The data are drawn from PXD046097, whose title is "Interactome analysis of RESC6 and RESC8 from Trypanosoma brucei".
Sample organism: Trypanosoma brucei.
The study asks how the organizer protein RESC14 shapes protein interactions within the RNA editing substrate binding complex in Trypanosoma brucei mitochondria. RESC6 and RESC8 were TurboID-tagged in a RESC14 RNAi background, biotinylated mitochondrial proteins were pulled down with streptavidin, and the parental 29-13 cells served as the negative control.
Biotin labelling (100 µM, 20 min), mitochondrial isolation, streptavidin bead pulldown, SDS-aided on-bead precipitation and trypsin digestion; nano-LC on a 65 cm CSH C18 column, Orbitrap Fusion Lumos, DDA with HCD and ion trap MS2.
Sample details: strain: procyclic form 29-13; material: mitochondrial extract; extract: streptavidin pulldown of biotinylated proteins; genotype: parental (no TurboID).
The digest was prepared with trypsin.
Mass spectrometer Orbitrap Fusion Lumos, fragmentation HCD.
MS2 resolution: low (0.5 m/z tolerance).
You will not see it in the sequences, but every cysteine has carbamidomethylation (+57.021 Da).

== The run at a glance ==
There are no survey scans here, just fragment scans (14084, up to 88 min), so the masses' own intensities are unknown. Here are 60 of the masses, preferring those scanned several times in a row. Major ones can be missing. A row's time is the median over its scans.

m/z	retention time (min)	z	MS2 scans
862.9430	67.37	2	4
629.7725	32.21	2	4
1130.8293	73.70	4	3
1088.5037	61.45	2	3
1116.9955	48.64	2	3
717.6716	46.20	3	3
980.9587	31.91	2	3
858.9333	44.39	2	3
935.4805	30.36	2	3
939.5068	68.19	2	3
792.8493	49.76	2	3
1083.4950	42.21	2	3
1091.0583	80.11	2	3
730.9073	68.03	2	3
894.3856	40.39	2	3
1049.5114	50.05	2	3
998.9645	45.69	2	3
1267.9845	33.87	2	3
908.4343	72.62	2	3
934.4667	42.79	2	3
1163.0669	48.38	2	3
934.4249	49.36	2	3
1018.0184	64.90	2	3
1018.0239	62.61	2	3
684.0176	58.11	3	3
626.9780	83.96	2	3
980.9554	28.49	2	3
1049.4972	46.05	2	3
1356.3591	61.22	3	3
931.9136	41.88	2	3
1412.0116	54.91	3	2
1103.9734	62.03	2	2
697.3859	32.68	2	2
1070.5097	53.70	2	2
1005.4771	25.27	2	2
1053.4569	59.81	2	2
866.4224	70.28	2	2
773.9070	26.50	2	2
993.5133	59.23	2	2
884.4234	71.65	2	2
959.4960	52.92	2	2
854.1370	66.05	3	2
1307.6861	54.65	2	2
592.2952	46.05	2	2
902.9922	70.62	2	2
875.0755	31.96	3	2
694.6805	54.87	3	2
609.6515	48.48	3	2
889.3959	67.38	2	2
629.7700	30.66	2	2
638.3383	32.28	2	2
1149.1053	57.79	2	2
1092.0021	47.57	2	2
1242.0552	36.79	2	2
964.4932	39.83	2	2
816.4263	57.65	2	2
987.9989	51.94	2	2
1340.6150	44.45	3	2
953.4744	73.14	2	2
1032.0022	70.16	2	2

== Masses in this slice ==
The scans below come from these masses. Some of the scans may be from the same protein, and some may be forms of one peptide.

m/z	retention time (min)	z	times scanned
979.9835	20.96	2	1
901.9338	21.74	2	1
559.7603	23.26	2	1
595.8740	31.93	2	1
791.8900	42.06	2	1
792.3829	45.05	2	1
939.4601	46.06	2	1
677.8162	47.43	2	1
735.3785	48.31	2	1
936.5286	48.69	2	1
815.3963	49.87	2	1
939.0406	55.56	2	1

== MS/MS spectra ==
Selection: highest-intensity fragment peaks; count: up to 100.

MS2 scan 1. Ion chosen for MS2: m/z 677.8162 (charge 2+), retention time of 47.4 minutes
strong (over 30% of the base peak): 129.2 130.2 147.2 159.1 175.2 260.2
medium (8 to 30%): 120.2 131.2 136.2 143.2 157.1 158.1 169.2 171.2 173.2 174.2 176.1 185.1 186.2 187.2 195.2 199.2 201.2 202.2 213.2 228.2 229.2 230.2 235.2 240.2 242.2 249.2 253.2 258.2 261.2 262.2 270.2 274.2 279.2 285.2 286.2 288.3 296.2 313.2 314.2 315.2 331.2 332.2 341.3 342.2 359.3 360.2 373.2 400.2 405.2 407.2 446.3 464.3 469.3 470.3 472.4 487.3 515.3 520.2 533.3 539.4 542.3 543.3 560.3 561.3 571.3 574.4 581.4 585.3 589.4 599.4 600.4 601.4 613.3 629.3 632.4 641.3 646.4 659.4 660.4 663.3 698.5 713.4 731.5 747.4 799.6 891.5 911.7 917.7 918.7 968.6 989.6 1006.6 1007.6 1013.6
Plausible peptides:
* NSM(ox)DCMLQVIK, 99%
Source protein: ADP/ATP translocase (Tb10.61.1810, Q388C4)
Explained peaks: y1-H2O (129.2), y1-NH3 (130.2), y1 (147.2), a2 (174.2), b2-NH3 (185.1), b2 (202.2), y2-H2O (242.2), y2 (260.2), y3-H2O (341.3), y3 (359.3), b4 (464.3), y4-H2O (469.3), y4-NH3 (470.3), y4 (487.3), y5 (600.4), y5 isotope (601.4), y6 (731.5), y7 (891.5), y8 (1006.6), y8 isotope (1007.6)

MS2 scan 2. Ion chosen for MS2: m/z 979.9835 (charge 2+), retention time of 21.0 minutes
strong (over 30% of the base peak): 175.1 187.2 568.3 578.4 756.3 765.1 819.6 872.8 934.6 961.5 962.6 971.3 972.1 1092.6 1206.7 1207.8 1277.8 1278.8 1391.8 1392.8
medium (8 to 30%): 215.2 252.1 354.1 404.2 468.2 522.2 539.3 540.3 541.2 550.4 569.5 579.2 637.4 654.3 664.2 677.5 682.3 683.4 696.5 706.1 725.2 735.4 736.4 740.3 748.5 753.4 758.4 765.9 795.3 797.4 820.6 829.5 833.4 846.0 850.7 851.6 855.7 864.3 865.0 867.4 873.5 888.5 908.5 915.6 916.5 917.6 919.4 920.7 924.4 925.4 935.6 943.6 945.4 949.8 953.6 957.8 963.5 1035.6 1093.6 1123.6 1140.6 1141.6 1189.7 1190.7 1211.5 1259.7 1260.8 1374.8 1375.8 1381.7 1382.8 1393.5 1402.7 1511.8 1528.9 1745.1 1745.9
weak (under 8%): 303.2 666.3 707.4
Plausible peptides:
* TISEHNANGTDAAVSSTKR, 99%
Source protein: Uncharacterized protein (28H13.155, Q586X8)
Explained peaks: y1 (175.1), a2 (187.2), b2 (215.2), y2 (303.2), y3 (404.2), a5 (540.3), b5-H2O (550.4), b5 (568.3), y5 (578.4), a6 (654.3), y6 (677.5), b6 (682.3), b6 isotope (683.4), y14^2+ (696.5), b7-H2O (735.4), b7-NH3 (736.4), y7 (748.5), b7 (753.4), y15^2+ (765.1), y8 (819.6), y8 isotope (820.6), b8 (867.4), y17^2+ (872.8), b9 (924.4), y9 (934.6), y9 isotope (935.6), p-H2O^2+ (971.3), y10 (1035.6), y11 (1092.6), y11 isotope (1093.6), b11-NH3 (1123.6), b11 (1140.6), b11 isotope (1141.6), y12 (1206.7), y12 isotope (1207.8), b12 (1211.5), y13-H2O (1259.7), y13 (1277.8), y13 isotope (1278.8), b14 (1381.7), b14 isotope (1382.8), y14 (1391.8), y14 isotope (1392.8), y15-NH3 (1511.8), y15 (1528.9)

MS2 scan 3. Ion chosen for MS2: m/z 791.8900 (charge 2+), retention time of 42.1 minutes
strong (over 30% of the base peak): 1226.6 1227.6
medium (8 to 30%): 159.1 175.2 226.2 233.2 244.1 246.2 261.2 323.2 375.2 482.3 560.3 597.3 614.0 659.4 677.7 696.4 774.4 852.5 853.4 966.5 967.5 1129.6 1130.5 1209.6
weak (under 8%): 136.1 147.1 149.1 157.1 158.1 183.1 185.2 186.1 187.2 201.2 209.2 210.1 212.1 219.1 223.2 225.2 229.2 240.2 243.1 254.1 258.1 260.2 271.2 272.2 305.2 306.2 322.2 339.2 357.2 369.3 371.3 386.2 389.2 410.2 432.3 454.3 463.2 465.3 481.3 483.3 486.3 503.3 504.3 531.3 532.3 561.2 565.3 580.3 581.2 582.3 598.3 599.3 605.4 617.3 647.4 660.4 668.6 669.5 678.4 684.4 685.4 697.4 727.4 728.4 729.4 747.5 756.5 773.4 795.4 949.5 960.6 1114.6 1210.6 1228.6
Plausible peptides:
* LDKPYNGVVDCFR, 99%
Source protein: ADP/ATP translocase (Tb10.61.1810, Q388C4)
Explained peaks: imm(Y) (136.1), y1 (175.2), a2 (201.2), b2 (229.2), y2-NH3 (305.2), y2 (322.2), b3-H2O (339.2), b3 (357.2), b4 (454.3), y3-NH3 (465.3), y3 (482.3), y3 isotope (483.3), y4-NH3 (580.3), y4 (597.3), y4 isotope (598.3), b5-H2O (599.3), y10^2+ (614.0), y5 (696.4), y5 isotope (697.4), y6 (795.4), y7 (852.5), y7 isotope (853.4), y8-NH3 (949.5), y8 (966.5), y8 isotope (967.5), y9 (1129.6), y9 isotope (1130.5), y10-NH3 (1209.6), y10-NH3 isotope (1210.6), y10 (1226.6), y10 isotope (1227.6)

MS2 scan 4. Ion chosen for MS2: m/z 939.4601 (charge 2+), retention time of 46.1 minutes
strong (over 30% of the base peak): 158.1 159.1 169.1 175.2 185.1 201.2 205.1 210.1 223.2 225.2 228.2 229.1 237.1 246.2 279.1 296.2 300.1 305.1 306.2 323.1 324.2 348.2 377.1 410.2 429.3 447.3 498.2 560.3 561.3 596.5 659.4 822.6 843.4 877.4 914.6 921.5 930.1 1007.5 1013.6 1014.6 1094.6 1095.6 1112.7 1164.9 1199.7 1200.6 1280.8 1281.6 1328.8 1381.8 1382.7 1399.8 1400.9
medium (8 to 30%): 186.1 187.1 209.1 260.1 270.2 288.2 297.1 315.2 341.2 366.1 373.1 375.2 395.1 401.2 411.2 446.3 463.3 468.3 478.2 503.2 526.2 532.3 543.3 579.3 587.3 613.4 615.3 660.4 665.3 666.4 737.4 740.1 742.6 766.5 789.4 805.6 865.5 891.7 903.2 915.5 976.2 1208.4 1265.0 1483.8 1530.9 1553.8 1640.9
Plausible peptides:
* SYPMAESVVATESTIHR, 98%
Source protein: Hypoxanthine-guanine phosphoribosyltransferase, putative (Tb10.70.6660, Q38CA1)
Explained peaks: y1 (175.2), a2 (223.2), b3 (348.2), b5-H2O (532.3), y5 (613.4), y6 (742.6), y15-H2O^2+ (805.6), y7 (843.4), b8 (865.5), y8 (914.6), y8 isotope (915.5), y9 (1013.6), y9 isotope (1014.6), y10 (1112.7), y11 (1199.7), y11 isotope (1200.6), y12 (1328.8), y13 (1399.8), y13 isotope (1400.9), y14 (1530.9)

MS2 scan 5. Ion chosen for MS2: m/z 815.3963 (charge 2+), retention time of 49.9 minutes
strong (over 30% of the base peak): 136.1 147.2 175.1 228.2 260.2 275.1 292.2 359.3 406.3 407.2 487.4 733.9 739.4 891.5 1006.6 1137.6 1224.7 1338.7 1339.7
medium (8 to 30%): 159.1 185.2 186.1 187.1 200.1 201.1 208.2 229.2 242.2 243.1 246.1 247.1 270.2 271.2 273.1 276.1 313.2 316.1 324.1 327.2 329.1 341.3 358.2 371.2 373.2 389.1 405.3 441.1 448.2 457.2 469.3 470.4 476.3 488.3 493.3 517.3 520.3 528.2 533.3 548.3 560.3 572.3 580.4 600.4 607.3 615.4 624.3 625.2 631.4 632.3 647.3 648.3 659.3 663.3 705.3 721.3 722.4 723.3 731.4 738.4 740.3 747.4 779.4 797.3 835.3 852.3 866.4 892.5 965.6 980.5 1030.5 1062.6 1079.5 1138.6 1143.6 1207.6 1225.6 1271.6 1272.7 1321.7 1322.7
Against scan 1, this peptide measures about 275.16 Da heavier. Recurring here: scan 1's y1, y2, y3, y4, y5, y6, y7 and y8. Shifted by that mass: scan 1's b4 to 739.4 (b6 here).
Plausible peptides:
* YKNSMDCMLQVIK, 99%
Source protein: ADP/ATP translocase (Tb10.61.1810, Q388C4)
Explained peaks: y1 (147.2), y2-H2O (242.2), y2 (260.2), b2-NH3 (275.1), b2 (292.2), y3-H2O (341.3), y3 (359.3), b3 (406.3), y4-H2O (469.3), b4-NH3 (476.3), y4 (487.4), y4 isotope (488.3), b4 (493.3), y5 (600.4), b5-NH3 (607.3), b5 (624.3), b6-H2O (721.3), b6-NH3 (722.4), y6 (731.4), y12^2+ (733.9), b6 (739.4), b6 isotope (740.3), y7 (891.5), y7 isotope (892.5), y8 (1006.6), b8 (1030.5), y9 (1137.6), y9 isotope (1138.6), b9 (1143.6), y10-NH3 (1207.6), y10 (1224.7), y10 isotope (1225.6), b10 (1271.6), b10 isotope (1272.7), y11 (1338.7), y11 isotope (1339.7)

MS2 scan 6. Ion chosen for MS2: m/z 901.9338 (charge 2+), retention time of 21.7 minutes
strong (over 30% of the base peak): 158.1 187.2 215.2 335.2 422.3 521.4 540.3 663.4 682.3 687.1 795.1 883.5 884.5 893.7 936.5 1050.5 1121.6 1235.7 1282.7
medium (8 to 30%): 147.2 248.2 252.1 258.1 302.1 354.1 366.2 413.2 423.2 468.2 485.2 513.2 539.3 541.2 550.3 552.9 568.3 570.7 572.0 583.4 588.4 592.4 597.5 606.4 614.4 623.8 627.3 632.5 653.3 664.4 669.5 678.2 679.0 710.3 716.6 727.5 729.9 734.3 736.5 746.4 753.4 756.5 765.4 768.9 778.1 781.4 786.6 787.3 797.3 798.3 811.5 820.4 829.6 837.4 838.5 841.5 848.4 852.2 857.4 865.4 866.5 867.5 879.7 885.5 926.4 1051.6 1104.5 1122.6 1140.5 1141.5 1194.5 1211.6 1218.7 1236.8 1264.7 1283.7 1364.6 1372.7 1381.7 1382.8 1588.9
Against scan 2, the neutral mass is about 156.10 Da lighter. Shared peaks include scan 2's b2, b5, b6, b7, b8, b11, b12 and b14. Moved by the same mass: that scan's y2 to 147.2 (y1 here), y3 to 248.2 (y2 here), y5 to 422.3 (y4 here), y6 to 521.4 (y5 here), y7 to 592.4 (y6 here).
Plausible peptides:
* TISEHNANGTDAAVSSTK, 99%
Source protein: Uncharacterized protein (28H13.155, Q586X8)
Explained peaks: y1 (147.2), a2 (187.2), b2 (215.2), y2 (248.2), b3 (302.1), y3 (335.2), b4-H2O (413.2), y4 (422.3), y4 isotope (423.2), y5 (521.4), a5 (540.3), b5-H2O (550.3), b5 (568.3), y6 (592.4), y7 (663.4), b6 (682.3), y14^2+ (687.1), b7-NH3 (736.5), b7 (753.4), y16^2+ (795.1), b8 (867.5), y10 (936.5), y11 (1050.5), y11 isotope (1051.6), y12-NH3 (1104.5), y12 (1121.6), y12 isotope (1122.6), b11 (1140.5), b11 isotope (1141.5), b12-NH3 (1194.5), b12 (1211.6), y13 (1235.7), y13 isotope (1236.8), b13 (1282.7), b13 isotope (1283.7), b14-NH3 (1364.6), y14 (1372.7), b14 (1381.7), b14 isotope (1382.8)

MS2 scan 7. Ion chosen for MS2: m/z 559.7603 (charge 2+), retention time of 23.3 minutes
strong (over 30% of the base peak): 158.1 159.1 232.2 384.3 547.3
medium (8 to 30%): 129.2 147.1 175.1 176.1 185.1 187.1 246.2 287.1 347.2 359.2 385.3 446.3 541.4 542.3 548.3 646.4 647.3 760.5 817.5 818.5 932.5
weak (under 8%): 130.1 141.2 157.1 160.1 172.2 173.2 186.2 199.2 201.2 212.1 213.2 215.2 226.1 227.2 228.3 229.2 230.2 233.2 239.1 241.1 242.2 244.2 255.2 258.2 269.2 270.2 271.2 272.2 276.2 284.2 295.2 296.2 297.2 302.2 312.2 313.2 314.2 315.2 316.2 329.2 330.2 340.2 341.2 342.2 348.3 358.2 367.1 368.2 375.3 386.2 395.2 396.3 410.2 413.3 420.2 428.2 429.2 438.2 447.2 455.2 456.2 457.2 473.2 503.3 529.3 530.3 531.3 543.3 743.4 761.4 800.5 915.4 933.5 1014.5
Plausible peptides:
* DADGNVTVDGR, 99%
Source protein: Hypoxanthine-guanine phosphoribosyltransferase, putative (Tb10.70.6660, Q38CA1)
Explained peaks: y1-NH3 (158.1), a2 (159.1), y1 (175.1), b2 (187.1), y2-NH3 (215.2), y2 (232.2), b3-H2O (284.2), b3 (302.2), y3-H2O (329.2), y3-NH3 (330.2), b4-H2O (341.2), y3 (347.2), b4 (359.2), y4-H2O (428.2), y4 (446.3), y4 isotope (447.2), b5-H2O (455.2), b5-NH3 (456.2), b5 (473.2), y5-H2O (529.3), y5 (547.3), y5 isotope (548.3), y6 (646.4), y6 isotope (647.3), y7-NH3 (743.4), y7 (760.5), y7 isotope (761.4), y8-NH3 (800.5), y8 (817.5), y8 isotope (818.5), y9-NH3 (915.4), y9 (932.5), y9 isotope (933.5)

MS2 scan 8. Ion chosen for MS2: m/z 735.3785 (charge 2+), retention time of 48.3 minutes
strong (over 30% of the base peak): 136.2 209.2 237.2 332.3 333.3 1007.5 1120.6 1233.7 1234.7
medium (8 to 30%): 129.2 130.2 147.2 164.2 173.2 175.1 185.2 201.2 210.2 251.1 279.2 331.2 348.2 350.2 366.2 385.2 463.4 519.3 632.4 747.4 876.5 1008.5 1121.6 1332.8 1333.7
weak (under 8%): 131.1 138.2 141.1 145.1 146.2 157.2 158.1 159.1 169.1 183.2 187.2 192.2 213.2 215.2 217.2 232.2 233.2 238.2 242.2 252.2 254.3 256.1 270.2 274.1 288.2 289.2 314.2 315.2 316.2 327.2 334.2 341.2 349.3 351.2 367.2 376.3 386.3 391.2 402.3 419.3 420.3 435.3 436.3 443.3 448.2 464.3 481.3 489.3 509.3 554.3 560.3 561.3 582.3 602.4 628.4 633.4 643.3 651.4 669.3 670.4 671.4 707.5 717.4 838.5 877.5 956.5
Plausible peptides:
* HVLIMEDIADTGR, 99%
Source protein: Hypoxanthine-guanine phosphoribosyltransferase, putative (Tb10.70.6660, Q38CA1)
Explained peaks: y1-H2O (157.2), y1 (175.1), a2 (209.2), y2-NH3 (215.2), y2 (232.2), b2 (237.2), y3-NH3 (316.2), b3-H2O (332.3), y3 (333.3), b3 (350.2), b3 isotope (351.2), a4 (435.3), y4 (448.2), b4 (463.4), b4 isotope (464.3), y5 (519.3), y6 (632.4), y6 isotope (633.4), y7 (747.4), b7 (838.5), y8 (876.5), y8 isotope (877.5), y9 (1007.5), y9 isotope (1008.5), y10 (1120.6), y10 isotope (1121.6), y11 (1233.7), y11 isotope (1234.7), y12 (1332.8), y12 isotope (1333.7)

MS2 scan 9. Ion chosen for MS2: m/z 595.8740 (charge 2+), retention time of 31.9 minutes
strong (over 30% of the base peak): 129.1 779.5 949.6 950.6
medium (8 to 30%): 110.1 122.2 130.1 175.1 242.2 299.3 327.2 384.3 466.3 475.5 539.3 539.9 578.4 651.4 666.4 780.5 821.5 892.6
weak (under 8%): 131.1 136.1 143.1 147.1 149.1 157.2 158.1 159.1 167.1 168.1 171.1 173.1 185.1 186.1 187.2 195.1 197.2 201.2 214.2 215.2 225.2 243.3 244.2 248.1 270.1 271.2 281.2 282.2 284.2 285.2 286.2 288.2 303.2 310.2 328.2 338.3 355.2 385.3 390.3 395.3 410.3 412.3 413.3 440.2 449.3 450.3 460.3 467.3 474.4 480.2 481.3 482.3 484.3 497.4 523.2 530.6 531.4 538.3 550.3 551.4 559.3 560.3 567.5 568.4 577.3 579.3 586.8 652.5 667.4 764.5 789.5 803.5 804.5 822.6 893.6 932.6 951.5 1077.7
Plausible peptides:
* LKGILAEYRK, 99%
Source protein: ATP synthase subunit alpha, mitochondrial (Tb427.07.7420, Q9GS23)
Explained peaks: y1-H2O (129.1), imm(Y) (136.1), y1 (147.1), a2 (214.2), b2-NH3 (225.2), b2 (242.2), b3-H2O (281.2), b3 (299.3), y2 (303.2), a4 (384.3), b4-NH3 (395.3), b4 (412.3), b4 isotope (413.3), y3-NH3 (449.3), y3 (466.3), y3 isotope (467.3), y8^2+ (475.5), y9^2+ (539.3), y4-H2O (577.3), y4-NH3 (578.4), y4-NH3 isotope (579.3), y5 (666.4), y5 isotope (667.4), y6 (779.5), y6 isotope (780.5), y7 (892.6), y7 isotope (893.6), y8-NH3 (932.6), y8 (949.6), y8 isotope (950.6), y9 (1077.7)

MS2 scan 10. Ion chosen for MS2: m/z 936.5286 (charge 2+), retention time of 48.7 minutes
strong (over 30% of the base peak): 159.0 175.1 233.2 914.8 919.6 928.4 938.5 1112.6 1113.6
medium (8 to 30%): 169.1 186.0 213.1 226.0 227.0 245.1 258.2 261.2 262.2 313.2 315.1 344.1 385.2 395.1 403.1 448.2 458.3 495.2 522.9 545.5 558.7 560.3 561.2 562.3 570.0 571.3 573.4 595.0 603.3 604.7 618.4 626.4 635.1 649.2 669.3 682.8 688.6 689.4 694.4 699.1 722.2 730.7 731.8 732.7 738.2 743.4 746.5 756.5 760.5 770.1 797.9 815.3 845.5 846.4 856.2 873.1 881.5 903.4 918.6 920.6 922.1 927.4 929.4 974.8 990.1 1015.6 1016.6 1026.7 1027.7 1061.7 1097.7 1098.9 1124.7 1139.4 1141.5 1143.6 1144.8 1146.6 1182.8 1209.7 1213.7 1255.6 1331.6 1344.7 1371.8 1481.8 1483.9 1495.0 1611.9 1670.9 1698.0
Plausible peptides:
* LFTGGQRPAVNIGLSVSR, 99%
Source protein: ATP synthase subunit alpha, mitochondrial (Tb427.07.7420, Q9GS23)
Explained peaks: y1 (175.1), a2 (233.2), b2 (261.2), y2 (262.2), y4 (448.2), b5-H2O (458.3), y6 (618.4), y12^2+ (635.1), y13^2+ (699.1), b7-NH3 (743.4), b7 (760.5), y8 (845.5), y10 (1015.6), b10 (1027.7), y11 (1112.6), b11-NH3 (1124.7), a15 (1483.9), b15-NH3 (1495.0), y16 (1611.9), b17 (1698.0)

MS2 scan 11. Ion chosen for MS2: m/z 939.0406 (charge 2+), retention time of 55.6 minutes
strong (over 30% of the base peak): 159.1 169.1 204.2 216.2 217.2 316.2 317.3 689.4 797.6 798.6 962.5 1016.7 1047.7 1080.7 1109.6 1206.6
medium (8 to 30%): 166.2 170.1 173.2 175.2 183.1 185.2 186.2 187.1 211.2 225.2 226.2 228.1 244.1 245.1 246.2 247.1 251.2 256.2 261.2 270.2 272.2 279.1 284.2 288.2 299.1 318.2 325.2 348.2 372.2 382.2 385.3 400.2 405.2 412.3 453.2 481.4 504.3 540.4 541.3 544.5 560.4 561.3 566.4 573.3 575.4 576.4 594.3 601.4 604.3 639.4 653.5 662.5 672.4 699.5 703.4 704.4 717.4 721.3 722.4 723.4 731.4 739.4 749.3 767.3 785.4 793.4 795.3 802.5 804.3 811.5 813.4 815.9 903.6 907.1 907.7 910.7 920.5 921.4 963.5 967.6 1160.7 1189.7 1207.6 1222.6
Plausible peptides:
* VM(ox)ATGQLLHIPVGAGVLGK, 99%
Source protein: ATP synthase subunit alpha, mitochondrial (Tb427.07.7420, Q9GS23)
Explained peaks: y2-H2O (186.2), y2 (204.2), b2 (247.1), y3 (317.3), b3 (318.2), y6 (544.5), y7 (601.4), b6 (604.3), a7 (689.4), b7 (717.4), y9 (797.6), y9 isotope (798.6), y10 (910.7), b9 (967.6), y11 (1047.7), b10 (1080.7), y12 or b11-NH3 (1160.7)

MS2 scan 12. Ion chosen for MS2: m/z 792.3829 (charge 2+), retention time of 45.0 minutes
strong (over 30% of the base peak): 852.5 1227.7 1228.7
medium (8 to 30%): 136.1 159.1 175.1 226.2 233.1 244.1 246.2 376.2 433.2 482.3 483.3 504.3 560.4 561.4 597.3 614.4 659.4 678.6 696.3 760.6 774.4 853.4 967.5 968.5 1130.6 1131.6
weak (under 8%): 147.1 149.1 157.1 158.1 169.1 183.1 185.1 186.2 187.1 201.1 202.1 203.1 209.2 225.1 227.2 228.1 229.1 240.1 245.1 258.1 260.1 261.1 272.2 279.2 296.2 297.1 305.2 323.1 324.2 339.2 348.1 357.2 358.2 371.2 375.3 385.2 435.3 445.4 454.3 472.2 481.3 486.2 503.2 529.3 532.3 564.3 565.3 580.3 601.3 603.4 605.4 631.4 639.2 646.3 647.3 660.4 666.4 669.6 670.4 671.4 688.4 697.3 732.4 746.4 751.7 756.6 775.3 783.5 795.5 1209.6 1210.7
Against scan 3, the neutral mass is about 0.99 Da heavier. Shared peaks include scan 3's b4, y1, y3, y4, y5, y6, y7 and y10^2+.
Plausible peptides:
* LDKPYN(deam)GVVDCFR, 99%
Source protein: ADP/ATP translocase (Tb10.61.1810, Q388C4)
Explained peaks: imm(Y) (136.1), y1 (175.1), b2 (229.1), y2-NH3 (305.2), b3-H2O (339.2), b4 (454.3), y3 (482.3), y3 isotope (483.3), y4-NH3 (580.3), y4 (597.3), y10^2+ (614.4), y11^2+ (678.6), y5 (696.3), y5 isotope (697.3), b6 (732.4), y6 (795.5), y7 (852.5), y7 isotope (853.4), y8 (967.5), y8 isotope (968.5), y9 (1130.6), y9 isotope (1131.6), y10-H2O (1209.6), y10-NH3 (1210.7), y10 (1227.7), y10 isotope (1228.7)

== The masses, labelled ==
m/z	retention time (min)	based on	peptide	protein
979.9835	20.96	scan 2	TISEHNANGTDAAVSSTKR	28H13.155
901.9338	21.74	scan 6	TISEHNANGTDAAVSSTK	28H13.155
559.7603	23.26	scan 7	DADGNVTVDGR	Hypoxanthine-guanine phosphoribosyltransferase, putative (Q38CA1)
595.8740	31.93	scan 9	LKGILAEYRK	Tb427.07.7420
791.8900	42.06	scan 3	LDKPYNGVVDCFR	ADP/ATP translocase (Q388C4)
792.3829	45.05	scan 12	LDKPYN(deam)GVVDCFR	ADP/ATP translocase (Q388C4)
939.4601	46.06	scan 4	SYPMAESVVATESTIHR	Hypoxanthine-guanine phosphoribosyltransferase, putative (Q38CA1)
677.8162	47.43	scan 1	NSM(ox)DCMLQVIK	ADP/ATP translocase (Q388C4)
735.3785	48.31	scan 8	HVLIMEDIADTGR	Hypoxanthine-guanine phosphoribosyltransferase, putative (Q38CA1)
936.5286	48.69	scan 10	LFTGGQRPAVNIGLSVSR	Tb427.07.7420
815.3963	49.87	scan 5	YKNSMDCMLQVIK	ADP/ATP translocase (Q388C4)
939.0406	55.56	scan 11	VM(ox)ATGQLLHIPVGAGVLGK	Tb427.07.7420

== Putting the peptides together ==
- Scans 1, 3, 5 and 12: 3 peptides of ADP/ATP translocase (Tb10.61.1810, Q388C4). These scans cover residues 54-66 and 253-265 of its 307 residues.
- Scans 2 and 6: 2 peptides of Uncharacterized protein (28H13.155, Q586X8). These scans cover residues 42-60 of its 144 residues.
- Scans 4, 7 and 8: 3 peptides of Hypoxanthine-guanine phosphoribosyltransferase, putative (Tb10.70.6660, Q38CA1). These scans cover residues 15-42 and 142-154 of its 234 residues.
- Scans 9, 10 and 11: 3 peptides of ATP synthase subunit alpha, mitochondrial (Tb427.07.7420, Q9GS23). These scans cover residues 120-138, 393-410 and 427-436 of its 584 residues.